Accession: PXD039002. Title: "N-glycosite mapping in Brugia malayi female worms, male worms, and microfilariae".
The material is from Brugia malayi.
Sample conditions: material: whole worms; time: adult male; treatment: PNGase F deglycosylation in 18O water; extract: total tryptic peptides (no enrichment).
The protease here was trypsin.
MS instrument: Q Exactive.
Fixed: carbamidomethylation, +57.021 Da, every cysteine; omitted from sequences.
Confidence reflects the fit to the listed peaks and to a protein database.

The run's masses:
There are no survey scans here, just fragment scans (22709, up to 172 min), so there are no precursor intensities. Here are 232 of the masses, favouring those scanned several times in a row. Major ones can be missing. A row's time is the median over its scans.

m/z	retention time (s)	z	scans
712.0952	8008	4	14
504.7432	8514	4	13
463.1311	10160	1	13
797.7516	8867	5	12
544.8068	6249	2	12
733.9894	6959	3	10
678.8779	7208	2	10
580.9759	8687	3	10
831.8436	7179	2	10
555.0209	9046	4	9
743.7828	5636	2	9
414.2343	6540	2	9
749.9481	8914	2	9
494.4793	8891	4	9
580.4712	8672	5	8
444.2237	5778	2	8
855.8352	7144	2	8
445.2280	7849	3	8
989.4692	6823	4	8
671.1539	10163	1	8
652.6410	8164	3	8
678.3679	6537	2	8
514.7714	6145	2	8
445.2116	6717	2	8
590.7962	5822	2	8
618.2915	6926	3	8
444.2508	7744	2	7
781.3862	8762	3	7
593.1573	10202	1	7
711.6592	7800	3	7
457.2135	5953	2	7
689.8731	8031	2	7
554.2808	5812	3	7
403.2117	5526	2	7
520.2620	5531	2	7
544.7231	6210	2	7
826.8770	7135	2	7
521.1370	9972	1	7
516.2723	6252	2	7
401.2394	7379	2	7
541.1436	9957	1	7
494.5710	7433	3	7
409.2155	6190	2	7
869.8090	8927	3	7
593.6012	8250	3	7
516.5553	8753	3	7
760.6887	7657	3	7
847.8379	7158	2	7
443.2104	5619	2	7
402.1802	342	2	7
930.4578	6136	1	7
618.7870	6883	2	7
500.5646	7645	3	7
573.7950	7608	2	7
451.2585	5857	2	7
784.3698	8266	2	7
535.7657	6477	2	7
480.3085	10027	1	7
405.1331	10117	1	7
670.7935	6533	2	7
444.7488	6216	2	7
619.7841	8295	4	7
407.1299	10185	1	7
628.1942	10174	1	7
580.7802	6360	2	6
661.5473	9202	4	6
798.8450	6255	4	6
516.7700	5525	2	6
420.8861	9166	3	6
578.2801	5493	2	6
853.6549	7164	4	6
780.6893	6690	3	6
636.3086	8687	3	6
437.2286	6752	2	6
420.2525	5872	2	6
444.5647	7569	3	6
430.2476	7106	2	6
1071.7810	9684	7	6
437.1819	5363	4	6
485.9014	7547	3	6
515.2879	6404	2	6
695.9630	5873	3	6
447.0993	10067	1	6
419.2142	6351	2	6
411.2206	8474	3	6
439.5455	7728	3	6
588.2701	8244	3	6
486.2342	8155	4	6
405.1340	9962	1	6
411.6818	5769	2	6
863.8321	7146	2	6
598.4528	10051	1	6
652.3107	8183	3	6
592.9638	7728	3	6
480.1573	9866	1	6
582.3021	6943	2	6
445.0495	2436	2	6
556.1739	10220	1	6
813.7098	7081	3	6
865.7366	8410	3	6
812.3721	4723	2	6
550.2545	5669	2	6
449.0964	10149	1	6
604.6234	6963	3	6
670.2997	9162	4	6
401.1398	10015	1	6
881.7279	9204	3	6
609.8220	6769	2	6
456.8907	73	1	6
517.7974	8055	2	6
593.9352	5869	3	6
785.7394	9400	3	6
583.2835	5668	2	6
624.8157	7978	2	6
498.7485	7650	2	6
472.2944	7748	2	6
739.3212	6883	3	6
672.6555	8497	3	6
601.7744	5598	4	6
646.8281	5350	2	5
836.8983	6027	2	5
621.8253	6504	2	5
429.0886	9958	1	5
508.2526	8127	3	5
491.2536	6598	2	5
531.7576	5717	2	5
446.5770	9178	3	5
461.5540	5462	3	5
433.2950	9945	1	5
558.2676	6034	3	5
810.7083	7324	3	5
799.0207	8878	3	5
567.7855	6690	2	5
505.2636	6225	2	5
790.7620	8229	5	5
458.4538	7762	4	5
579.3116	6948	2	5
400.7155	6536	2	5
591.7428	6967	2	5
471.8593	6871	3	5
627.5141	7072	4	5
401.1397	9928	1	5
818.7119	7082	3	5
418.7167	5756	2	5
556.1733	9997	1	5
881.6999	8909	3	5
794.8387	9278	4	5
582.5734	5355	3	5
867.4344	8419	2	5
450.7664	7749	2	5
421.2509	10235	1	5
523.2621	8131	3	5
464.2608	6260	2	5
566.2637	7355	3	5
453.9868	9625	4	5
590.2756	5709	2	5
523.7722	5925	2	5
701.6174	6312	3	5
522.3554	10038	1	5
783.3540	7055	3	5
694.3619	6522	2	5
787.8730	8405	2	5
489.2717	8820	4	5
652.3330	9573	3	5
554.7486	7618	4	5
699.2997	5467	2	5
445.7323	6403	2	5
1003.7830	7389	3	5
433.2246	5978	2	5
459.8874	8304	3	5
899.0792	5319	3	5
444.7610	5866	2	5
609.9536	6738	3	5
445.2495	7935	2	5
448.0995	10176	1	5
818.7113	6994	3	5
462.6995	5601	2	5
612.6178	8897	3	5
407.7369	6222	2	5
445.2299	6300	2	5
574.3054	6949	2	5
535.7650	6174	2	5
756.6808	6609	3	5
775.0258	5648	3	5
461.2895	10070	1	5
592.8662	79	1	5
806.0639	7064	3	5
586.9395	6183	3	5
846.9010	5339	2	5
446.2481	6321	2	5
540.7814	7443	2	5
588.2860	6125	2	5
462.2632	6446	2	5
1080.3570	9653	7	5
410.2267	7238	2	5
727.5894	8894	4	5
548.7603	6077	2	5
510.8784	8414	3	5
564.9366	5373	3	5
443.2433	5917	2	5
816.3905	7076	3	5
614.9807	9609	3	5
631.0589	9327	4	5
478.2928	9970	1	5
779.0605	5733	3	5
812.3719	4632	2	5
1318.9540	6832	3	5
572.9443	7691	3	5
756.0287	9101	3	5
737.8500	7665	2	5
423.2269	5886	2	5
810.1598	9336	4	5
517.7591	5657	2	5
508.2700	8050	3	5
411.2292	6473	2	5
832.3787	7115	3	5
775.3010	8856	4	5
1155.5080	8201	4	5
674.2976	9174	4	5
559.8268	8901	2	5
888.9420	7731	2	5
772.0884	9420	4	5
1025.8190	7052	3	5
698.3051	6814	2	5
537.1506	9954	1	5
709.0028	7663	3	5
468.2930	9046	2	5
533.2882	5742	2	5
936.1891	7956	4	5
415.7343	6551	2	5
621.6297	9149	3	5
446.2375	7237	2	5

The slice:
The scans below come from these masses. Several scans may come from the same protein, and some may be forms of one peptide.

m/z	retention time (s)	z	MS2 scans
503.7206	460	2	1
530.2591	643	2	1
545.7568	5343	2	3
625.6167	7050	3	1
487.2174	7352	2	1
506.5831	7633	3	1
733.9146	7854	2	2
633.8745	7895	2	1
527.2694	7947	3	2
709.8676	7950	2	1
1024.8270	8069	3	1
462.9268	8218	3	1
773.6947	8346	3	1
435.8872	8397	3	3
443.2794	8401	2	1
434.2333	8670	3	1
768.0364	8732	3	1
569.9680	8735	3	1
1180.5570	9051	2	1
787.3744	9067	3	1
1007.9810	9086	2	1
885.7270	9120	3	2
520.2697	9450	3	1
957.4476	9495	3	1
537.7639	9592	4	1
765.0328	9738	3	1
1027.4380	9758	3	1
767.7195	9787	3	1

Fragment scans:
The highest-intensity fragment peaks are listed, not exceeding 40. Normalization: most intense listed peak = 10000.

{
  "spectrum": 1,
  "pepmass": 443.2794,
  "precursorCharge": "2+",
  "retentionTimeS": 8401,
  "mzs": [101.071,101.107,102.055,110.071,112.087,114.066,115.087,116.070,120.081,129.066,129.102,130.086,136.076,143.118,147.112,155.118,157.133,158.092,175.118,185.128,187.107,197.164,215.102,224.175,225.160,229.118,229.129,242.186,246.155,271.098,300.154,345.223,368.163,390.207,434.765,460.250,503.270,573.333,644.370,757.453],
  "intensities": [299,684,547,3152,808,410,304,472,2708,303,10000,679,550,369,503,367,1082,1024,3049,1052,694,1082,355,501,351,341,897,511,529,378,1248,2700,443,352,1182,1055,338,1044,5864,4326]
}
Top candidate: KLAIDVAR
Confidence in the match: almost certain, 99%
Fragment annotation:
m/z 101.11: a1
m/z 112.09: imm. R-NH3
m/z 157.13: internal LA-CO
m/z 158.09: y1-NH3
m/z 175.12: y1
m/z 185.13: internal LA
m/z 187.11: internal DV-CO
m/z 215.10: internal DV
m/z 224.18: b2-H2O
m/z 225.16: b2-NH3
m/z 229.12: internal ID
m/z 229.13: y2-NH3
m/z 242.19: b2
m/z 246.16: y2
m/z 300.15: internal AID
m/z 345.22: y3
m/z 434.77: parent-NH3++
m/z 460.25: y4
m/z 573.33: y5
m/z 644.37: y6
m/z 757.45: y7

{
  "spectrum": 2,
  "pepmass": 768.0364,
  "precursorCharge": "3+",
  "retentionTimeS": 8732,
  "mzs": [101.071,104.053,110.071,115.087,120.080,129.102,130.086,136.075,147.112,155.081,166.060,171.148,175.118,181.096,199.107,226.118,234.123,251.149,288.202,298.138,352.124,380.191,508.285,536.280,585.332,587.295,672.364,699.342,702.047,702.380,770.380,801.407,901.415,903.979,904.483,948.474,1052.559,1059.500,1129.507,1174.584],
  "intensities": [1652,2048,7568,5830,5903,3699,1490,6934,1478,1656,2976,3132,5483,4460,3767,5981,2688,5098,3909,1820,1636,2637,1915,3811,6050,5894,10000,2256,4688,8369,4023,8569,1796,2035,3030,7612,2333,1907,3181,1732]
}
Top candidate: IHEGVYAMNGGPQFESPAELR
Confidence in the match: almost certain, 99%
Fragment annotation:
m/z 101.07: imm. Q
m/z 104.05: imm. M
m/z 110.07: imm. H
m/z 120.08: imm. F
m/z 136.08: imm. Y
m/z 155.08: internal GP
m/z 175.12: y1
m/z 226.12: internal PQ
m/z 251.15: b2
m/z 288.20: y2
m/z 298.14: internal PAE
m/z 380.19: b3
m/z 508.29: a5
m/z 536.28: b5
m/z 585.33: y5
m/z 587.30: y10++
m/z 672.36: y6
m/z 699.34: b6
m/z 770.38: b7
m/z 801.41: y7
m/z 901.42: b8
m/z 948.47: y8
m/z 1059.50: y9-NH3
m/z 1129.51: b11

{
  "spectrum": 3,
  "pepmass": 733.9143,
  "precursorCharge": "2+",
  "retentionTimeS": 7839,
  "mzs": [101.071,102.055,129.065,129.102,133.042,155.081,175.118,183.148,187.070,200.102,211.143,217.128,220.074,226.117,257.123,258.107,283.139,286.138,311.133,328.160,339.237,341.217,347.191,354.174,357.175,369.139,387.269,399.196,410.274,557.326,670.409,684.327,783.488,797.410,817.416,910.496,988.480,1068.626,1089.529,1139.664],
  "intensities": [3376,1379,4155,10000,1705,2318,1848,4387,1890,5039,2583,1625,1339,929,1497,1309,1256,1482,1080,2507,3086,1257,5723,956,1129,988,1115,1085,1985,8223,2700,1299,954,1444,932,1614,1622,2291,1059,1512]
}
Top candidate: AGAQAGEVILPIKAE
Confidence in the match: almost certain, 99%
Fragment annotation:
m/z 101.07: a2
m/z 102.06: imm. E
m/z 129.07: b2
m/z 183.15: internal LP-CO
m/z 187.07: internal GE
m/z 200.10: b3
m/z 211.14: internal LP
m/z 257.12: internal GAQ
m/z 258.11: internal AGE
m/z 286.14: internal GEV
m/z 311.13: b4-NH3
m/z 328.16: b4
m/z 339.24: internal PIK
m/z 347.19: y3
m/z 357.18: internal AGEV
m/z 399.20: b5
m/z 410.27: internal PIKA
m/z 557.33: y5
m/z 670.41: y6
m/z 684.33: b8
m/z 783.49: y7
m/z 797.41: b9
m/z 910.50: b10
m/z 1068.63: y10
m/z 1139.66: y11

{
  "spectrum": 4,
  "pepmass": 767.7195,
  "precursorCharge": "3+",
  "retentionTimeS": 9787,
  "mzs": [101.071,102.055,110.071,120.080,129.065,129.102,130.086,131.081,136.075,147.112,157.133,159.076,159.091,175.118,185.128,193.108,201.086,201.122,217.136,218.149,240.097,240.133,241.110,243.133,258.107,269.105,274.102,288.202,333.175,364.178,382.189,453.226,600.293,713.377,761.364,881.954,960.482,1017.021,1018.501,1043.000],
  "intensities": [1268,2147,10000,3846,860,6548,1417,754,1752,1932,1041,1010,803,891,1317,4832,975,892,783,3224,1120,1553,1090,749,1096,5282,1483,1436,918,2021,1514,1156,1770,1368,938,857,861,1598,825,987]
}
Top candidate: HMIAFIEQEAIEKAEEVDAK
Confidence in the match: almost certain, 99%
Fragment annotation:
m/z 101.07: imm. Q
m/z 102.06: imm. E
m/z 110.07: imm. H
m/z 120.08: imm. F
m/z 129.10: y1-H2O
m/z 130.09: y1-NH3
m/z 147.11: y1
m/z 157.13: internal IA-CO
m/z 185.13: internal IA
m/z 201.09: internal EA
m/z 201.12: y2-NH3
m/z 218.15: y2
m/z 240.10: internal EQ-H2O
m/z 241.11: a2
m/z 243.13: internal IE
m/z 258.11: internal EQ
m/z 269.11: b2
m/z 333.18: y3
m/z 364.18: b3-H2O
m/z 382.19: b3
m/z 453.23: b4
m/z 600.29: b5
m/z 713.38: b6
m/z 761.36: y7
m/z 960.48: y17++
m/z 1017.02: y18++
m/z 1018.50: y9

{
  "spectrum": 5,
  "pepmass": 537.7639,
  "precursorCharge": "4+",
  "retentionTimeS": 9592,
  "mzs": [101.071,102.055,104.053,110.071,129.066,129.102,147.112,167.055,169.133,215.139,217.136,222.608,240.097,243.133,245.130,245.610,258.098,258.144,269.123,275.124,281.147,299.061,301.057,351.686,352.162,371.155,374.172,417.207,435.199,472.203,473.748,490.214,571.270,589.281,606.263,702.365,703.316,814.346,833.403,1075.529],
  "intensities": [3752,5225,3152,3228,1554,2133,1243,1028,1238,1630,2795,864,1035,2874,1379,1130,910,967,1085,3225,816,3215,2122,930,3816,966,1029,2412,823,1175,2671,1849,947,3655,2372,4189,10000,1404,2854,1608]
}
Top candidate: HHNTVIMLELEQPGNCQK
Confidence in the match: almost certain, 99%
Fragment annotation:
m/z 101.07: imm. Q
m/z 102.06: imm. E
m/z 104.05: imm. M
m/z 110.07: imm. H
m/z 129.10: y1-H2O
m/z 147.11: y1
m/z 215.14: internal LE-CO
m/z 217.14: internal IM-CO
m/z 243.13: internal LE
m/z 245.13: internal IM
m/z 245.61: b4++
m/z 258.14: y2-NH3
m/z 269.12: internal PGN
m/z 275.12: b2
m/z 351.69: b6++
m/z 352.16: y6++
m/z 371.16: b3-H2O
m/z 374.17: internal MLE
m/z 417.21: b7++
m/z 435.20: y3
m/z 472.20: b4-H2O
m/z 473.75: b8++
m/z 490.21: b4
m/z 571.27: b5-H2O
m/z 589.28: b5
m/z 606.26: y5
m/z 702.37: b6
m/z 703.32: y6
m/z 814.35: y7-NH3
m/z 833.40: b7
m/z 1075.53: b9

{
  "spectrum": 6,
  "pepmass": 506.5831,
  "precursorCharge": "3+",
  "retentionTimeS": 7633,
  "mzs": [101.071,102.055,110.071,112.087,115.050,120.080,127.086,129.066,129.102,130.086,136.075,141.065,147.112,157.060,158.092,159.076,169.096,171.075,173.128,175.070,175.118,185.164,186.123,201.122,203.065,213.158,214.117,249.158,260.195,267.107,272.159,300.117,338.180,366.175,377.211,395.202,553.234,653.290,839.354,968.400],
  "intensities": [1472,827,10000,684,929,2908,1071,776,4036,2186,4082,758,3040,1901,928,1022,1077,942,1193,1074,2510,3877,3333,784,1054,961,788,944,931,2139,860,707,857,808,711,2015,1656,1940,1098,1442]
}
Top candidate: VITVHESQNDYGR
Confidence in the match: almost certain, 99%
Fragment annotation:
m/z 101.07: imm. Q
m/z 102.06: imm. E
m/z 110.07: imm. H
m/z 112.09: imm. R-NH3
m/z 136.08: imm. Y
m/z 158.09: y1-NH3
m/z 173.13: internal TV-CO
m/z 175.12: y1
m/z 185.16: a2
m/z 201.12: internal TV
m/z 213.16: b2
m/z 267.11: internal HE
m/z 338.18: internal TVH
m/z 366.18: internal VHE
m/z 395.20: y3
m/z 553.23: y9++
m/z 653.29: y11++
m/z 839.35: y7
m/z 968.40: y8

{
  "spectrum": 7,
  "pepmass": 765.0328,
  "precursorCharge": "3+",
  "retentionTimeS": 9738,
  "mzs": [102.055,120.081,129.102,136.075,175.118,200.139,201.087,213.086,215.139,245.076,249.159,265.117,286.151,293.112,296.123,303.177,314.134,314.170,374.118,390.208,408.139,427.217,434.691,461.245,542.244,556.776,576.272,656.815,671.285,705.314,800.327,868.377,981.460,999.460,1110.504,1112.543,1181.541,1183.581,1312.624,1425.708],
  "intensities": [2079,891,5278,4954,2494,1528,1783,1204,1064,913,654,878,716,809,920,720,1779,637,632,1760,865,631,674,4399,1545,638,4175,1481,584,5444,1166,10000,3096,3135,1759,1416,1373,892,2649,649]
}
Top candidate: AKPDTLDEEIAEIYEDASQR
Confidence in the match: almost certain, 98%
Fragment annotation:
m/z 102.06: imm. E
m/z 136.08: imm. Y
m/z 175.12: y1
m/z 200.14: b2
m/z 201.09: internal AE
m/z 213.09: internal PD
m/z 215.14: internal TL
m/z 245.08: internal DE
m/z 265.12: internal YE-CO
m/z 286.15: y2-NH3
m/z 293.11: internal YE
m/z 296.12: internal PDT-H2O
m/z 303.18: y2
m/z 314.13: internal PDT
m/z 314.17: internal EIA
m/z 374.12: internal DEE
m/z 390.21: y3
m/z 408.14: internal YED
m/z 427.22: internal PDTL
m/z 434.69: y7++
m/z 461.25: y4
m/z 542.24: internal PDTLD
m/z 556.78: b10++
m/z 576.27: y5
m/z 656.82: b12++
m/z 671.29: internal PDTLDE
m/z 705.31: y6
m/z 868.38: y7
m/z 981.46: y8
m/z 999.46: b9
m/z 1110.50: y9
m/z 1112.54: b10
m/z 1181.54: y10
m/z 1183.58: b11
m/z 1312.62: b12
m/z 1425.71: b13

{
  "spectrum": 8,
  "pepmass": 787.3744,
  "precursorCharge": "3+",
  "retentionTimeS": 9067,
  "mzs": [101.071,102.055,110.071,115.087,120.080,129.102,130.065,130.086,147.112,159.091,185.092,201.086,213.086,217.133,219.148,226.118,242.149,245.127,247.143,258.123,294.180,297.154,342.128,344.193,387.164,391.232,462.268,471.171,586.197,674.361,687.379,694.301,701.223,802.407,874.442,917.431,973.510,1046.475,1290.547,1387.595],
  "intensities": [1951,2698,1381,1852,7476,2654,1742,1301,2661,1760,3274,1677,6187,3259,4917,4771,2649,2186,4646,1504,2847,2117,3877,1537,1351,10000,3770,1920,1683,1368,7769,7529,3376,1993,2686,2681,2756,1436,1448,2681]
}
Top candidate: FVIQWAEVPDEEDDPQAPFK
Confidence in the match: almost certain, 99%
Fragment annotation:
m/z 101.07: imm. Q
m/z 102.06: imm. E
m/z 120.08: imm. F
m/z 129.10: y1-H2O
m/z 130.09: y1-NH3
m/z 147.11: y1
m/z 159.09: imm. W
m/z 185.09: internal PD-CO
m/z 201.09: internal AE
m/z 213.09: internal PD
m/z 217.13: internal PF-CO
m/z 219.15: a2
m/z 226.12: internal PQ
m/z 242.15: internal IQ
m/z 245.13: internal PF
m/z 247.14: b2
m/z 258.12: internal WA
m/z 294.18: y2
m/z 297.15: internal PQA
m/z 342.13: internal PDE
m/z 344.19: y6++
m/z 387.16: internal WAE
m/z 391.23: y3
m/z 462.27: y4
m/z 471.17: internal PDEE
m/z 586.20: internal PDEED
m/z 674.36: b5
m/z 687.38: y6
m/z 694.30: y12++
m/z 701.22: internal PDEEDD
m/z 802.41: y7
m/z 874.44: b7
m/z 917.43: y8
m/z 973.51: b8
m/z 1046.48: y9
m/z 1290.55: y11
m/z 1387.60: y12

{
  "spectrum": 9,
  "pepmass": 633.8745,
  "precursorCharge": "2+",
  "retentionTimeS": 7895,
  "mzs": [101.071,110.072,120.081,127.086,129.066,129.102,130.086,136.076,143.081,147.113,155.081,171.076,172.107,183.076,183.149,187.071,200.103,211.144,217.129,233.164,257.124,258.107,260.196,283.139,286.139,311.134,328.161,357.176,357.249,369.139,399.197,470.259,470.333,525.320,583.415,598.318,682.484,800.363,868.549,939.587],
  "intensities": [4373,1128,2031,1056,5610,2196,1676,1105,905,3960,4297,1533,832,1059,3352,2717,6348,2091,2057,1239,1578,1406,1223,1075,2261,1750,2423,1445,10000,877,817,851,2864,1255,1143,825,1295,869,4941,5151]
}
Relative to scan 3, this peptide measures about 200.08 Da lighter. The peaks in common include scan 3's b2, b3, b4 and b5. Moved by the same mass: scan 3's y3 to 147.11 (y1 here), y5 to 357.25 (y3 here), y6 to 470.33 (y4 here), y7 to 583.42 (y5 here), y10 to 868.55 (y8 here).
Top candidate: AGAQAGEVILPIK
Confidence in the match: almost certain, 99%
Fragment annotation:
m/z 101.07: a2
m/z 129.07: b2
m/z 129.10: y1-H2O
m/z 130.09: y1-NH3
m/z 147.11: y1
m/z 172.11: a3
m/z 183.15: internal LP-CO
m/z 187.07: internal GE
m/z 200.10: b3
m/z 211.14: internal LP
m/z 257.12: internal GAQ
m/z 258.11: internal AGE
m/z 260.20: y2
m/z 286.14: internal GEV
m/z 311.13: b4-NH3
m/z 328.16: b4
m/z 357.18: internal AGEV
m/z 357.25: y3
m/z 399.20: b5
m/z 470.33: y4
m/z 525.32: y10-H2O++
m/z 583.42: y5
m/z 682.48: y6
m/z 868.55: y8
m/z 939.59: y9

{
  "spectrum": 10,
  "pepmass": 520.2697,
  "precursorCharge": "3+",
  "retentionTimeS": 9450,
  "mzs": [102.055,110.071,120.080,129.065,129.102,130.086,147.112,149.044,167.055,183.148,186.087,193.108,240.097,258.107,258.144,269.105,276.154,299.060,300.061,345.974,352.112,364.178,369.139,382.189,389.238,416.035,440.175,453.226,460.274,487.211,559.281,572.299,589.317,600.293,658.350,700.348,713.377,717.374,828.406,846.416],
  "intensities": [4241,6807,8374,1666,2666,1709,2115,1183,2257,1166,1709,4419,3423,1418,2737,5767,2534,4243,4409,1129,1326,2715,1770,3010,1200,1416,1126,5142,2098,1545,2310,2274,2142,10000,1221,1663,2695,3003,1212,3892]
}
Compared with scan 4, this peptide measures about 742.35 Da lighter. Shared peaks include that scan's b2, b3, b4, b5, b6 and y1. Moved by the same mass: scan 4's y9 to 276.15 (y2 here).
Top candidate: HMIAFIEQEAIEK
Confidence in the match: almost certain, 99%
Fragment annotation:
m/z 102.06: imm. E
m/z 110.07: imm. H
m/z 120.08: imm. F
m/z 129.10: y1-H2O
m/z 130.09: y1-NH3
m/z 147.11: y1
m/z 240.10: internal EQ-H2O
m/z 258.11: internal EQ
m/z 258.14: y2-H2O
m/z 269.11: b2
m/z 276.15: y2
m/z 364.18: b3-H2O
m/z 382.19: b3
m/z 389.24: y3
m/z 453.23: b4
m/z 460.27: y4
m/z 572.30: a5
m/z 589.32: y5
m/z 600.29: b5
m/z 700.35: y6-NH3
m/z 713.38: b6
m/z 717.37: y6
m/z 828.41: y7-H2O
m/z 846.42: y7

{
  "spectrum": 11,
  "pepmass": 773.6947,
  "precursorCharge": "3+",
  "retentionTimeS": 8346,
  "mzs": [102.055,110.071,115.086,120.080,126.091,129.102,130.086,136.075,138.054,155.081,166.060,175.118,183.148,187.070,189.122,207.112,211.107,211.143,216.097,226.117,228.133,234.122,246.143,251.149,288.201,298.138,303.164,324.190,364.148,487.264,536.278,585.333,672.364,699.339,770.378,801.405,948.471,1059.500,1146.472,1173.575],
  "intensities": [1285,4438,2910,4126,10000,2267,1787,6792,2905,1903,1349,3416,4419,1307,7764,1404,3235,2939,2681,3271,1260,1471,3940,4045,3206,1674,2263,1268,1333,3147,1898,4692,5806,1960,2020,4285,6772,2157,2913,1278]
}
Relative to scan 2, the neutral mass is about 16.97 Da heavier. The peaks in common include that scan's b6, b7, y1, y2, y5, y6, y7 and y8. Shifted by that mass: that scan's b11 to 1146.47.
Top candidate: IHEGVYAM[Oxidation]N[Deamidated]GGPQFESPAELR
Confidence in the match: highly likely, 95%
Fragment annotation:
m/z 102.06: imm. E
m/z 110.07: imm. H
m/z 120.08: imm. F
m/z 136.08: imm. Y
m/z 155.08: internal GP
m/z 175.12: y1
m/z 187.07: internal EG
m/z 226.12: internal PQ
m/z 251.15: b2
m/z 288.20: y2
m/z 298.14: internal PAE
m/z 364.15: internal FES
m/z 536.28: b5
m/z 585.33: y5
m/z 672.36: y6
m/z 699.34: b6
m/z 770.38: b7
m/z 801.41: y7
m/z 948.47: y8
m/z 1059.50: y9-NH3
m/z 1146.47: b11
m/z 1173.58: y10

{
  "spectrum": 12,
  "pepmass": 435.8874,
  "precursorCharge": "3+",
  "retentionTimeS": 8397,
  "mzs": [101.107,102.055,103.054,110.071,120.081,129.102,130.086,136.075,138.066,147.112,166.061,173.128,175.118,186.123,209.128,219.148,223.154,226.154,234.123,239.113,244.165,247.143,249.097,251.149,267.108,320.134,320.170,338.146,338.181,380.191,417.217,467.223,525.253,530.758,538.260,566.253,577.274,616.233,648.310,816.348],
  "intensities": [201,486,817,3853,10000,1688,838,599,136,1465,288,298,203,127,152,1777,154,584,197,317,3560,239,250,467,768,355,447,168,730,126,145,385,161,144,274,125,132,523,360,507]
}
Top candidate: FVSLHEAYDPK
Confidence in the match: highly likely, 90%
Fragment annotation:
m/z 101.11: imm. K
m/z 102.06: imm. E
m/z 110.07: imm. H
m/z 120.08: imm. F
m/z 129.10: y1-H2O
m/z 130.09: y1-NH3
m/z 136.08: imm. Y
m/z 147.11: y1
m/z 219.15: a2
m/z 223.15: internal LH-CO
m/z 226.15: y2-H2O
m/z 239.11: internal HE-CO
m/z 244.17: y2
m/z 247.14: b2
m/z 249.10: internal HE-H2O
m/z 251.15: internal LH
m/z 267.11: internal HE
m/z 320.13: internal HEA-H2O
m/z 320.17: internal SLH-H2O
m/z 338.15: internal HEA
m/z 338.18: internal SLH
m/z 380.19: internal LHE
m/z 467.22: internal SLHE

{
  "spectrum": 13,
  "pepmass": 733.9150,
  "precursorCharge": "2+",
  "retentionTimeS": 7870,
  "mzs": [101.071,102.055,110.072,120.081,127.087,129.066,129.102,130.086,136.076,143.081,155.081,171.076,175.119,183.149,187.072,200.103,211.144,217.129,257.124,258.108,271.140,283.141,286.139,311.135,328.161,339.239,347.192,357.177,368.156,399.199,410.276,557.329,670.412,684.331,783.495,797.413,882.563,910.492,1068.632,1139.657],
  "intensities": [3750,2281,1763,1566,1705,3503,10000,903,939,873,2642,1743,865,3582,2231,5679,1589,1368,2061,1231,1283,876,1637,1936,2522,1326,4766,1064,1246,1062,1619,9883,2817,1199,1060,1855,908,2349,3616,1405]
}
The same precursor as scan 3. Shared peaks include that scan's b9, b10, y3, y5, y6, y7, y10 and y11.
Top candidate: AGAQAGEVILPIKAE
Confidence in the match: almost certain, 99%
Fragment annotation:
m/z 101.07: a2
m/z 102.06: imm. E
m/z 129.07: b2
m/z 183.15: internal LP-CO
m/z 187.07: internal GE
m/z 200.10: b3
m/z 211.14: internal LP
m/z 257.12: internal GAQ
m/z 258.11: internal AGE
m/z 271.14: internal AQA
m/z 286.14: internal GEV
m/z 311.14: b4-NH3
m/z 328.16: b4
m/z 339.24: internal PIK
m/z 347.19: y3
m/z 357.18: internal AGEV
m/z 399.20: b5
m/z 410.28: internal PIKA
m/z 557.33: y5
m/z 670.41: y6
m/z 684.33: b8
m/z 783.50: y7
m/z 797.41: b9
m/z 882.56: y8
m/z 910.49: b10
m/z 1068.63: y10
m/z 1139.66: y11

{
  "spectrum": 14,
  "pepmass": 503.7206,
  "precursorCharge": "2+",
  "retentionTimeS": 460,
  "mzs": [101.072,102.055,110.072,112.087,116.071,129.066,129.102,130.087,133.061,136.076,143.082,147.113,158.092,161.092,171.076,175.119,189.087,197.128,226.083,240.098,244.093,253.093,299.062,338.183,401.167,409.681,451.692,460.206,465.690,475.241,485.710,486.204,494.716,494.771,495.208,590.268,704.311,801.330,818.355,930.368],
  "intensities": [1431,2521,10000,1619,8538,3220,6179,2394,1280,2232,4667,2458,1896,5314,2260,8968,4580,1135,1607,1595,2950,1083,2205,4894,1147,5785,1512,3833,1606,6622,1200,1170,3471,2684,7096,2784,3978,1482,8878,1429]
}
Top candidate: STNNDHYR
Confidence in the match: almost certain, 99%
Fragment annotation:
m/z 110.07: imm. H
m/z 112.09: imm. R-NH3
m/z 136.08: imm. Y
m/z 158.09: y1-NH3
m/z 161.09: a2
m/z 171.08: b2-H2O
m/z 175.12: y1
m/z 189.09: b2
m/z 253.09: internal DH
m/z 338.18: y2
m/z 401.17: y6-NH3++
m/z 409.68: y6++
m/z 451.69: y7-NH3++
m/z 460.21: y7++
m/z 475.24: y3
m/z 494.72: parent-H2O++
m/z 495.21: parent-NH3++
m/z 590.27: y4
m/z 704.31: y5
m/z 801.33: y6-NH3
m/z 818.36: y6

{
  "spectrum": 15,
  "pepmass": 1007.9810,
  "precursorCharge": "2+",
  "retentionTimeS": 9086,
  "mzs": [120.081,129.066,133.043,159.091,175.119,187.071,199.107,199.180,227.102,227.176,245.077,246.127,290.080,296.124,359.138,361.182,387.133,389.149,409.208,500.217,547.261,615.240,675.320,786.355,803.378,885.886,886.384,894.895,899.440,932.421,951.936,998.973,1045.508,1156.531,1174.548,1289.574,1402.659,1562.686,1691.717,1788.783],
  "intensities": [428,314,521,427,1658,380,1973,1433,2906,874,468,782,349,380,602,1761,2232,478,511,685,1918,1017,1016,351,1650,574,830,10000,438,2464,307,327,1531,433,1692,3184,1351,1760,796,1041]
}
Top candidate: LLPECLDELEQQWGER
Confidence in the match: almost certain, 99%
Fragment annotation:
m/z 133.04: imm. C(cam)
m/z 159.09: imm. W
m/z 175.12: y1
m/z 187.07: internal GE
m/z 199.11: internal PE-CO
m/z 199.18: a2
m/z 227.10: internal PE
m/z 227.18: b2
m/z 245.08: internal DE
m/z 290.08: internal EC
m/z 361.18: y3
m/z 387.13: internal PEC
m/z 389.15: internal CLD
m/z 500.22: internal LPEC
m/z 547.26: y4
m/z 615.24: internal PECLD
m/z 675.32: y5
m/z 786.36: y6-NH3
m/z 803.38: y6
m/z 885.89: y14-H2O++
m/z 886.38: y14-NH3++
m/z 894.90: y14++
m/z 932.42: y7
m/z 998.97: parent-H2O++
m/z 1045.51: y8
m/z 1156.53: y9-H2O
m/z 1174.55: y9
m/z 1289.57: y10
m/z 1402.66: y11
m/z 1562.69: y12
m/z 1691.72: y13
m/z 1788.78: y14

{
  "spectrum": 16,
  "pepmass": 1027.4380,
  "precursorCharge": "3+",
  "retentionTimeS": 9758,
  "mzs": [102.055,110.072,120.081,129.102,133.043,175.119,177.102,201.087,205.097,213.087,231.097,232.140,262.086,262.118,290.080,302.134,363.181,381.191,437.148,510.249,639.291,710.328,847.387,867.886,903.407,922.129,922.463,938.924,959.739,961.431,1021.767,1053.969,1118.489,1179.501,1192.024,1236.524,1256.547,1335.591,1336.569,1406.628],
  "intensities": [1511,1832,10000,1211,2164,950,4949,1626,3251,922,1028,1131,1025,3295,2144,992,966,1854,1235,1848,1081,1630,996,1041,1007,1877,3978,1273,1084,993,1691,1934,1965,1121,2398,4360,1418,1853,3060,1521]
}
Top candidate: GFGFCEFETEAAAEQAVGSMNHAEFMGR
Confidence in the match: almost certain, 99%
Fragment annotation:
m/z 102.06: imm. E
m/z 110.07: imm. H
m/z 120.08: imm. F
m/z 133.04: imm. C(cam)
m/z 175.12: y1
m/z 177.10: a2
m/z 201.09: internal EA
m/z 205.10: b2
m/z 213.09: internal ET-H2O
m/z 231.10: internal ET
m/z 232.14: y2
m/z 262.09: internal CE-CO
m/z 262.12: b3
m/z 290.08: internal CE
m/z 302.13: internal TEA
m/z 363.18: y3
m/z 437.15: internal FCE
m/z 510.25: y4
m/z 639.29: y5
m/z 710.33: y6
m/z 847.39: y7
m/z 867.89: y16++
m/z 903.41: y17++
m/z 938.92: y18++
m/z 961.43: y8
m/z 1021.77: parent-NH3+++
m/z 1053.97: y20++
m/z 1118.49: y21++
m/z 1179.50: y10
m/z 1192.02: y22++
m/z 1236.52: y11
m/z 1256.55: y23++
m/z 1335.59: y12
m/z 1336.57: y24++
m/z 1406.63: y13

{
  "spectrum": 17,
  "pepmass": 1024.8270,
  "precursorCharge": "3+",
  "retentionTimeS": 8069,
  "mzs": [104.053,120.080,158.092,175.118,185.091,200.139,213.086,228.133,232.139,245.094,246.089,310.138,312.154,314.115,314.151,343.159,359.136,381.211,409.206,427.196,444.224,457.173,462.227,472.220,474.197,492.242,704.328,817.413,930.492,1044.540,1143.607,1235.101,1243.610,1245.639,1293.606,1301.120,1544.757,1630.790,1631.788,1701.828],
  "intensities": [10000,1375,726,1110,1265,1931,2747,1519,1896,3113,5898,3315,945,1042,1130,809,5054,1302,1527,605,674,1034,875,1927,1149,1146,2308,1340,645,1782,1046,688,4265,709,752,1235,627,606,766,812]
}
Top candidate: [Acetyl]-AMNIDPPDVTFQASGGNATVNIINQTEGR
Confidence in the match: almost certain, 99%
Fragment annotation:
m/z 104.05: imm. M
m/z 120.08: imm. F
m/z 158.09: y1-NH3
m/z 175.12: y1
m/z 185.09: internal DP-CO
m/z 200.14: internal NI-CO
m/z 213.09: internal DP
m/z 228.13: internal NI
m/z 232.14: y2
m/z 245.09: b2
m/z 246.09: internal MN
m/z 310.14: internal DPP
m/z 312.15: internal PDV
m/z 343.16: internal NID
m/z 359.14: b3
m/z 409.21: y7++
m/z 444.22: a4
m/z 462.23: y4
m/z 472.22: b4
m/z 474.20: internal MNID
m/z 704.33: y6
m/z 817.41: y7
m/z 930.49: y8
m/z 1044.54: y9
m/z 1143.61: y10
m/z 1235.10: y24-NH3++
m/z 1243.61: y24++
m/z 1301.12: y25++
m/z 1630.79: y16
m/z 1631.79: y16 M+1
m/z 1701.83: y17

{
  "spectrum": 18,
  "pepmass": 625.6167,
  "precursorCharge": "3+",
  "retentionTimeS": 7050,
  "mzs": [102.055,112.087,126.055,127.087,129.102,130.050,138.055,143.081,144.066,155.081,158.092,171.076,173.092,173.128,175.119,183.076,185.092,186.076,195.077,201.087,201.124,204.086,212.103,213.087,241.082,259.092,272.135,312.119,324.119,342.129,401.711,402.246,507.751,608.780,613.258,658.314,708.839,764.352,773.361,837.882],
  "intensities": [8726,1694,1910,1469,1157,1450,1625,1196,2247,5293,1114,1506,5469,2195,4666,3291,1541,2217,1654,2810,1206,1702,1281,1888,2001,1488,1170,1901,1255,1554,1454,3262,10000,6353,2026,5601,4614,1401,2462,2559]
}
Top candidate: EAEETVSDPDREDINR
Confidence in the match: almost certain, 99%
Fragment annotation:
m/z 102.06: a1
m/z 112.09: imm. R-NH3
m/z 158.09: y1-NH3
m/z 173.09: a2
m/z 173.13: internal TV-CO
m/z 175.12: y1
m/z 183.08: b2-H2O
m/z 185.09: internal DP-CO
m/z 201.09: b2
m/z 201.12: internal TV
m/z 213.09: internal DP
m/z 241.08: internal EE-H2O
m/z 259.09: internal EE
m/z 272.14: y2-NH3
m/z 312.12: b3-H2O
m/z 401.71: y6++
m/z 402.25: y3
m/z 507.75: y8++
m/z 608.78: y10++
m/z 613.26: internal PDRED
m/z 658.31: y11++
m/z 708.84: y12++
m/z 764.35: y13-H2O++
m/z 773.36: y13++
m/z 837.88: y14++

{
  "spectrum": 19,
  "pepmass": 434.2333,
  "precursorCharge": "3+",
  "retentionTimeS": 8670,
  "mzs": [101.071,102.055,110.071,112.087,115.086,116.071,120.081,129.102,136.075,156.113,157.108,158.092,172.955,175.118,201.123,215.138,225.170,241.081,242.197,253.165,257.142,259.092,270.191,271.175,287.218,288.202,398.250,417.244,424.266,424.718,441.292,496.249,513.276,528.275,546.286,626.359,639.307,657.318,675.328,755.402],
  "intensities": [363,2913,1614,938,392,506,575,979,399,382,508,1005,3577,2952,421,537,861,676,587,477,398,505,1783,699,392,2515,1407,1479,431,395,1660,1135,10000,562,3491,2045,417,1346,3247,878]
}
Top candidate: none found

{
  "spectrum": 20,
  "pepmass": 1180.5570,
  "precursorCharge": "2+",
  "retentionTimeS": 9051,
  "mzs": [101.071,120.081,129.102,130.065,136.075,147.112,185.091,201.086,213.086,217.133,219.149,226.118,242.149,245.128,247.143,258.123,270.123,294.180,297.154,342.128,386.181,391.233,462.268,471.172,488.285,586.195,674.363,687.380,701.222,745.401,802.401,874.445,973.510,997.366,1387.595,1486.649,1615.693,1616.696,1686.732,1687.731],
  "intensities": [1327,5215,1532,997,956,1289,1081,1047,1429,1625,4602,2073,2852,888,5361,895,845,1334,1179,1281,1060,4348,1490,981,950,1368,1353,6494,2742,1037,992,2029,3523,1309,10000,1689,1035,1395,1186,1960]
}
The same neutral mass as scan 8, in a different charge state and at about the same time. Shared peaks include that scan's b8, y1, y2, y3, y4, y6, y7 and y12.
Top candidate: FVIQWAEVPDEEDDPQAPFK
Confidence in the match: almost certain, 99%
Fragment annotation:
m/z 101.07: imm. Q
m/z 120.08: imm. F
m/z 129.10: y1-H2O
m/z 147.11: y1
m/z 185.09: internal PD-CO
m/z 201.09: internal AE
m/z 213.09: internal PD
m/z 217.13: internal PF-CO
m/z 219.15: a2
m/z 226.12: internal PQ
m/z 242.15: internal IQ
m/z 245.13: internal PF
m/z 247.14: b2
m/z 258.12: internal WA
m/z 294.18: y2
m/z 297.15: internal PQA
m/z 342.13: internal PDE
m/z 386.18: internal QWA
m/z 391.23: y3
m/z 462.27: y4
m/z 471.17: internal PDEE
m/z 488.29: b4
m/z 586.20: internal PDEED
m/z 674.36: b5
m/z 687.38: y6
m/z 701.22: internal PDEEDD
m/z 745.40: b6
m/z 802.40: y7
m/z 874.45: b7
m/z 973.51: b8
m/z 1387.60: y12
m/z 1615.69: y14
m/z 1616.70: y14 M+1
m/z 1686.73: y15
m/z 1687.73: y15 M+1

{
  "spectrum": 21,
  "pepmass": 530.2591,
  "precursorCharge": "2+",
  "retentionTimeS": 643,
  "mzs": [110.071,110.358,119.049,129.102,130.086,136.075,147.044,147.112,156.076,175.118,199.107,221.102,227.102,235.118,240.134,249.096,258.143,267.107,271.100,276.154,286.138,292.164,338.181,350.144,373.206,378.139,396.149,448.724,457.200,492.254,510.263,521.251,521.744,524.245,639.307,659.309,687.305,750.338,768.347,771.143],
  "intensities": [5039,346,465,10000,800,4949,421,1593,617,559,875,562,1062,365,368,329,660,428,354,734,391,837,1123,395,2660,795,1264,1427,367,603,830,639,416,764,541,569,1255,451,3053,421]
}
Top candidate: YKEEHPEK
Confidence in the match: almost certain, 99%
Fragment annotation:
m/z 110.07: imm. H
m/z 129.10: y1-H2O
m/z 130.09: y1-NH3
m/z 136.08: imm. Y
m/z 147.11: y1
m/z 199.11: internal PE-CO
m/z 227.10: internal PE
m/z 235.12: internal HP
m/z 249.10: internal EH-H2O
m/z 258.14: y2-H2O
m/z 267.11: internal EH
m/z 276.15: y2
m/z 292.16: b2
m/z 373.21: y3
m/z 378.14: internal EEH-H2O
m/z 396.15: internal EEH
m/z 448.72: y7++
m/z 457.20: b7++
m/z 492.25: y4-H2O
m/z 510.26: y4
m/z 521.25: parent-H2O++
m/z 521.74: parent-NH3++
m/z 524.25: internal KEEH
m/z 639.31: y5
m/z 659.31: a5
m/z 687.31: b5
m/z 750.34: y6-H2O
m/z 768.35: y6

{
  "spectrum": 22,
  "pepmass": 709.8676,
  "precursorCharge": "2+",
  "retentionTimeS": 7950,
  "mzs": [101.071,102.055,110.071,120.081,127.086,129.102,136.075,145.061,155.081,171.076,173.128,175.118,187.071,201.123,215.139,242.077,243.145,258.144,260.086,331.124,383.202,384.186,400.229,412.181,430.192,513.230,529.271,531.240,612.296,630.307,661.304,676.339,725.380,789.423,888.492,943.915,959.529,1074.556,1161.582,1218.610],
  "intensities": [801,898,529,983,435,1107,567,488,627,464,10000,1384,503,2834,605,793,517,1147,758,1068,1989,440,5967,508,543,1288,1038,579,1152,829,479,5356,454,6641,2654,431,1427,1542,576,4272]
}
Top candidate: SIGSDAVIFEPGAR
Confidence in the match: almost certain, 99%
Fragment annotation:
m/z 102.06: imm. E
m/z 120.08: imm. F
m/z 127.09: internal PG-CO
m/z 145.06: internal GS
m/z 155.08: internal PG
m/z 173.13: a2
m/z 175.12: y1
m/z 187.07: internal DA
m/z 201.12: b2
m/z 242.08: internal GSD-H2O
m/z 258.14: b3
m/z 260.09: internal GSD
m/z 331.12: internal GSDA
m/z 383.20: y4-NH3
m/z 400.23: y4
m/z 513.23: b6-H2O
m/z 529.27: y5
m/z 531.24: b6
m/z 612.30: b7-H2O
m/z 630.31: b7
m/z 676.34: y6
m/z 725.38: b8-H2O
m/z 789.42: y7
m/z 888.49: y8
m/z 959.53: y9
m/z 1074.56: y10
m/z 1161.58: y11
m/z 1218.61: y12

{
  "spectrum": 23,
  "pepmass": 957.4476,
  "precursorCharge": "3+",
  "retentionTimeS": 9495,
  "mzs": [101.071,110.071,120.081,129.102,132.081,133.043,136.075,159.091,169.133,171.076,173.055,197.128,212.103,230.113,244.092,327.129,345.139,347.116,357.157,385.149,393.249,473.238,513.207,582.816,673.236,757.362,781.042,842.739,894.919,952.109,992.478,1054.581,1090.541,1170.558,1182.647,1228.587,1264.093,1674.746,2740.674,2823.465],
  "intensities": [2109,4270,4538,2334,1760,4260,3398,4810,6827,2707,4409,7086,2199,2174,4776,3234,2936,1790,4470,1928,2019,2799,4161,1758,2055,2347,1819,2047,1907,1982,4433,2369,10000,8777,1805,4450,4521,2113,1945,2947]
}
Top candidate: DGATWCPVPVIGTQCPSSSIFHYYK
Confidence in the match: highly likely, 90%
Fragment annotation:
m/z 101.07: imm. Q
m/z 110.07: imm. H
m/z 120.08: imm. F
m/z 129.10: y1-H2O
m/z 133.04: imm. C(cam)
m/z 136.08: imm. Y
m/z 159.09: imm. W
m/z 169.13: internal PV-CO
m/z 173.06: b2
m/z 197.13: internal PV
m/z 212.10: internal TQ-H2O
m/z 230.11: internal TQ
m/z 244.09: b3
m/z 327.13: b4-H2O
m/z 345.14: b4
m/z 347.12: internal WC
m/z 357.16: internal CPV
m/z 393.25: internal PVPV
m/z 473.24: y3
m/z 513.21: b5-H2O
m/z 673.24: b6-H2O
m/z 757.36: y5
m/z 992.48: y17++
m/z 1090.54: y19++
m/z 1170.56: y20++
m/z 1228.59: y10
m/z 1674.75: y14

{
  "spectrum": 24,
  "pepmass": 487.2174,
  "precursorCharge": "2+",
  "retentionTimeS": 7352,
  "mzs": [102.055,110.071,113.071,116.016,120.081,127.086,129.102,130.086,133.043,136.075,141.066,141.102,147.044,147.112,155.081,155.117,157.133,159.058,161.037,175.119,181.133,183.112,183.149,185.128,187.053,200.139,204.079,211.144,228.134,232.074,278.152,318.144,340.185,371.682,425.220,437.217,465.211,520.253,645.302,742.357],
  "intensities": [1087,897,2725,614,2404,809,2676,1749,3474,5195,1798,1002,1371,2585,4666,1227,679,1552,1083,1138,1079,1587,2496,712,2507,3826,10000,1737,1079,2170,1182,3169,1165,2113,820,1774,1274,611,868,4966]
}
Top candidate: CAPGYFMK
Confidence in the match: almost certain, 99%
Fragment annotation:
m/z 120.08: imm. F
m/z 127.09: internal PG-CO
m/z 129.10: y1-H2O
m/z 130.09: y1-NH3
m/z 133.04: a1
m/z 136.08: imm. Y
m/z 147.11: y1
m/z 155.08: internal PG
m/z 204.08: a2
m/z 232.07: b2
m/z 278.15: y2
m/z 318.14: internal PGY
m/z 371.68: y6++
m/z 425.22: y3
m/z 465.21: internal PGYF
m/z 645.30: y5
m/z 742.36: y6

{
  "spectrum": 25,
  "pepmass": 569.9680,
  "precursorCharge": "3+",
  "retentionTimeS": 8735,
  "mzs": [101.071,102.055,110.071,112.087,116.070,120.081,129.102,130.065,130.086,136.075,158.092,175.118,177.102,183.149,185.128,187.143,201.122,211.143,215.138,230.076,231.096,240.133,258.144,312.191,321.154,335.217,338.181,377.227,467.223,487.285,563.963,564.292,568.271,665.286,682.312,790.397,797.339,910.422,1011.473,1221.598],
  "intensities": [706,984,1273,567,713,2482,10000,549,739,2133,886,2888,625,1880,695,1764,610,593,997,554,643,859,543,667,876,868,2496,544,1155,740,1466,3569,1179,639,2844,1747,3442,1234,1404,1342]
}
Top candidate: KTEKPITLDNTEYR
Confidence in the match: almost certain, 98%
Fragment annotation:
m/z 102.06: imm. E
m/z 112.09: imm. R-NH3
m/z 136.08: imm. Y
m/z 158.09: y1-NH3
m/z 175.12: y1
m/z 183.15: internal PI-CO
m/z 187.14: internal IT-CO
m/z 211.14: internal PI
m/z 215.14: internal IT
m/z 230.08: internal DN
m/z 231.10: internal TE
m/z 240.13: internal EK-H2O
m/z 258.14: internal EK
m/z 312.19: internal PIT
m/z 321.15: y2-NH3
m/z 338.18: y2
m/z 467.22: y3
m/z 487.29: b4
m/z 563.96: parent-H2O+++
m/z 564.29: parent-NH3+++
m/z 568.27: y4
m/z 665.29: y5-NH3
m/z 682.31: y5
m/z 790.40: y13++
m/z 797.34: y6
m/z 910.42: y7
m/z 1011.47: y8
m/z 1221.60: y10

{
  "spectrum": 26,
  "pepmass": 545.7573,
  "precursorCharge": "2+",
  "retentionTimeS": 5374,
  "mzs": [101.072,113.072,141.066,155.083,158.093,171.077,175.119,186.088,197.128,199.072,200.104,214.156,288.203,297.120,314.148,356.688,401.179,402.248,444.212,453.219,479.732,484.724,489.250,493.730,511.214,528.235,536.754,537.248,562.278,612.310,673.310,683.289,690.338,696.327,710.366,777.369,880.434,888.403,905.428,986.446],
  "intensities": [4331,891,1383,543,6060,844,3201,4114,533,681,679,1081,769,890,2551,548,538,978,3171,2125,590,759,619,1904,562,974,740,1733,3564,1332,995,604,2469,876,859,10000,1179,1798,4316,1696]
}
Top candidate: NAQSQCNLR
Confidence in the match: almost certain, 99%
Fragment annotation:
m/z 101.07: imm. Q
m/z 158.09: a2
m/z 175.12: y1
m/z 186.09: b2
m/z 200.10: internal AQ
m/z 288.20: y2
m/z 297.12: b3-NH3
m/z 314.15: b3
m/z 401.18: b4
m/z 402.25: y3
m/z 444.21: y7-H2O++
m/z 453.22: y7++
m/z 479.73: y8-H2O++
m/z 536.75: parent-H2O++
m/z 537.25: parent-NH3++
m/z 562.28: y4
m/z 673.31: y5-NH3
m/z 690.34: y5
m/z 777.37: y6
m/z 888.40: y7-NH3
m/z 905.43: y7

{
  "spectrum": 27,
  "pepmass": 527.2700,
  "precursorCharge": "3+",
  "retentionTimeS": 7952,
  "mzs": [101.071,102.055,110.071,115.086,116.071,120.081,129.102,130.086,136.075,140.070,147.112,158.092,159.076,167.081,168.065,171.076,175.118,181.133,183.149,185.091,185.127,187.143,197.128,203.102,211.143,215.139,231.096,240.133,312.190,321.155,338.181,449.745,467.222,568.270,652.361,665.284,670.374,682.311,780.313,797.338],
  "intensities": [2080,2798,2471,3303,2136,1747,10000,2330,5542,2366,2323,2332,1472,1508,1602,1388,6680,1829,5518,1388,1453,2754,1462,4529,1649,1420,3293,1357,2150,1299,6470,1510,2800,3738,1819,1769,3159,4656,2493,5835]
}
Compared with scan 25, this peptide measures about 128.09 Da lighter. Recurring here: scan 25's y1, y2, y3, y4, y5 and y6.
Top candidate: TEKPITLDNTEYR
Confidence in the match: almost certain, 99%
Fragment annotation:
m/z 102.06: imm. E
m/z 136.08: imm. Y
m/z 158.09: y1-NH3
m/z 175.12: y1
m/z 183.15: internal PI-CO
m/z 187.14: internal IT-CO
m/z 197.13: internal IT-H2O
m/z 203.10: a2
m/z 211.14: internal PI
m/z 215.14: internal IT
m/z 231.10: b2
m/z 312.19: internal PIT
m/z 321.16: y2-NH3
m/z 338.18: y2
m/z 449.75: b8++
m/z 467.22: y3
m/z 568.27: y4
m/z 652.36: b6-H2O
m/z 665.28: y5-NH3
m/z 670.37: b6
m/z 682.31: y5
m/z 780.31: y6-NH3
m/z 797.34: y6

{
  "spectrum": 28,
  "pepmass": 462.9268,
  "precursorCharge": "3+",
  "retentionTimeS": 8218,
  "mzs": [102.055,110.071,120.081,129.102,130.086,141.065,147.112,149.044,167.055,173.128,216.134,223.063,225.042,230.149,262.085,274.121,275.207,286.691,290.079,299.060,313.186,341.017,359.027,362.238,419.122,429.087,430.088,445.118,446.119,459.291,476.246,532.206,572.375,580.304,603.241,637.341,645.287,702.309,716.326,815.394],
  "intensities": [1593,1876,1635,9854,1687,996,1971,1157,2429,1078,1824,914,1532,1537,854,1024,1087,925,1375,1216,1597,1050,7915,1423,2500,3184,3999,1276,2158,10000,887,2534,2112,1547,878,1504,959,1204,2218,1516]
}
Top candidate: ICEEIAVIPSKK
Confidence in the match: almost certain, 99%
Fragment annotation:
m/z 102.06: imm. E
m/z 129.10: y1-H2O
m/z 130.09: y1-NH3
m/z 147.11: y1
m/z 230.15: y4++
m/z 274.12: b2
m/z 275.21: y2
m/z 286.69: y5++
m/z 313.19: internal PSK
m/z 362.24: y3
m/z 419.12: internal CEE
m/z 459.29: y4
m/z 532.21: b4
m/z 572.38: y5
m/z 637.34: y11++
m/z 645.29: b5
m/z 716.33: b6
m/z 815.39: b7

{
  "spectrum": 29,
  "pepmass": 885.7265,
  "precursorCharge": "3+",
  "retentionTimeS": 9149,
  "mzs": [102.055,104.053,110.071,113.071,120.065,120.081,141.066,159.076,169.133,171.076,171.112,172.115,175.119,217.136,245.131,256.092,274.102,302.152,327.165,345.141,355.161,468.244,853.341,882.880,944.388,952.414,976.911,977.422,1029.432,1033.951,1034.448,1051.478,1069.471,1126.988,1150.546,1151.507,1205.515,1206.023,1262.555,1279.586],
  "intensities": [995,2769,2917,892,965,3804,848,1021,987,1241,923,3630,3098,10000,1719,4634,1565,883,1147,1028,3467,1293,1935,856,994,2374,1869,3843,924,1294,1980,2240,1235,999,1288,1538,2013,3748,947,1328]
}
Top candidate: MLGTDAIGMSTCHEVVVACQMGMR picked at isotope +1
Confidence in the match: highly likely, 90%
Fragment annotation:
m/z 102.06: imm. E
m/z 104.05: imm. M
m/z 110.07: imm. H
m/z 141.07: internal GT-H2O
m/z 159.08: internal GT
m/z 171.11: internal LG
m/z 175.12: y1
m/z 217.14: a2
m/z 245.13: b2
m/z 256.09: internal GTD-H2O
m/z 274.10: internal GTD
m/z 302.15: b3
m/z 345.14: internal GTDA
m/z 853.34: y7
m/z 882.88: y15++
m/z 952.41: y8
m/z 976.91: y17++
m/z 1034.45: y9-NH3
m/z 1051.48: y9
m/z 1150.55: y10
m/z 1205.52: y22++
m/z 1206.02: y22++ M+1
m/z 1262.56: y11-NH3
m/z 1279.59: y11

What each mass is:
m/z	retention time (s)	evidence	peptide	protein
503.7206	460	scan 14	STNNDHYR	Bm4411 (A0A0K0JEJ8)
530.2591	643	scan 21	YKEEHPEK	bma-ile-1
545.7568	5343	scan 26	NAQSQCNLR	Uncharacterized protein (A0A4E9FJF8)
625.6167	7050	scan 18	EAEETVSDPDREDINR	bma-idhb-1
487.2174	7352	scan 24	CAPGYFMK	Uncharacterized protein (A0A4E9FJF8)
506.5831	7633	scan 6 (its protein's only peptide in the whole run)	VITVHESQNDYGR	bma-tars-1 (rests on one peptide)
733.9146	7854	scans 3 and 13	AGAQAGEVILPIKAE	Bm4411 (A0A0K0JEJ8)
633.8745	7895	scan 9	AGAQAGEVILPIK	Bm4411 (A0A0K0JEJ8)
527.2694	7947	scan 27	TEKPITLDNTEYR	bma-rps-20
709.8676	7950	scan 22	SIGSDAVIFEPGAR	bma-idhb-1
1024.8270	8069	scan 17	[Acetyl]-AMNIDPPDVTFQASGGNATVNIINQTEGR	Bm4411 (A0A0K0JEJ8)
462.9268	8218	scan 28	ICEEIAVIPSKK	Bma-rps-17
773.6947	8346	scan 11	IHEGVYAM[Oxidation]N[Deamidated]GGPQFESPAELR	bma-pnp-1
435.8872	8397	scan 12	FVSLHEAYDPK	bma-pnp-1
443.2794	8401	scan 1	KLAIDVAR	bma-pnp-1
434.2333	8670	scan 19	not assigned	-
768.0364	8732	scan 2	IHEGVYAMNGGPQFESPAELR	bma-pnp-1
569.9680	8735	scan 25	KTEKPITLDNTEYR	bma-rps-20
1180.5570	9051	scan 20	FVIQWAEVPDEEDDPQAPFK	Bm4411 (A0A0K0JEJ8)
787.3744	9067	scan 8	FVIQWAEVPDEEDDPQAPFK	Bm4411 (A0A0K0JEJ8)
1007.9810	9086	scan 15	LLPECLDELEQQWGER	bma-vha-8
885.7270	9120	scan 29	MLGTDAIGMSTCHEVVVACQMGMR picked at isotope +1	bma-pnp-1
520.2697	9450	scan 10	HMIAFIEQEAIEK	bma-vha-8
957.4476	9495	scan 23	DGATWCPVPVIGTQCPSSSIFHYYK	bma-sup-1
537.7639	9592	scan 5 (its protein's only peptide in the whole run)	HHNTVIMLELEQPGNCQK	Beta-galactosidase (A0A0H5S1L1) (rests on one peptide)
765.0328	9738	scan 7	AKPDTLDEEIAEIYEDASQR	bma-ile-1
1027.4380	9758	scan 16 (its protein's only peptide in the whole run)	GFGFCEFETEAAAEQAVGSMNHAEFMGR	bm-rbp-1 (rests on one peptide)
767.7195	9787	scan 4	HMIAFIEQEAIEKAEEVDAK	bma-vha-8

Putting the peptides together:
- Scans 1, 2, 11, 12 and 29: 4 peptides of Purine nucleoside phosphorylase (bma-pnp-1, A0A0H5RZ85). These scans cover residues 174-184, 187-194, 200-220 and 224-247 of its 295 residues.
- Scans 3, 8, 9, 13, 14, 17 and 20: 5 peptides of Bm4411 (Bm4411, A0A0K0JEJ8). These scans cover residues 2-30, 37-44 and 74-108 of its 108 residues.
- Scans 4, 10 and 15: 3 peptides of V-type proton ATPase subunit E (bma-vha-8, A0A1U7F175). These scans cover residues 14-33 and 147-162 of its 226 residues.
- Scans 7 and 21: 2 peptides of BMA-ILE-1 (bma-ile-1, A0A0I9N661). These scans cover residues 289-316 of its 505 residues.
- Scans 18 and 22: 2 peptides of Isocitrate dehydrogenase [NAD] subunit, mitochondrial (bma-idhb-1, A0A0H5S228). These scans cover residues 103-118 and 284-297 of its 371 residues.
- Scans 24 and 26: 2 peptides of Uncharacterized protein (Bm2837, A0A4E9FJF8). These scans cover residues 60-67 and 104-112 of its 194 residues.
- Scans 25 and 27: 2 peptides of Small ribosomal subunit protein uS10 (bma-rps-20, A0A0K0JRG3). These scans cover residues 7-20 of its 120 residues.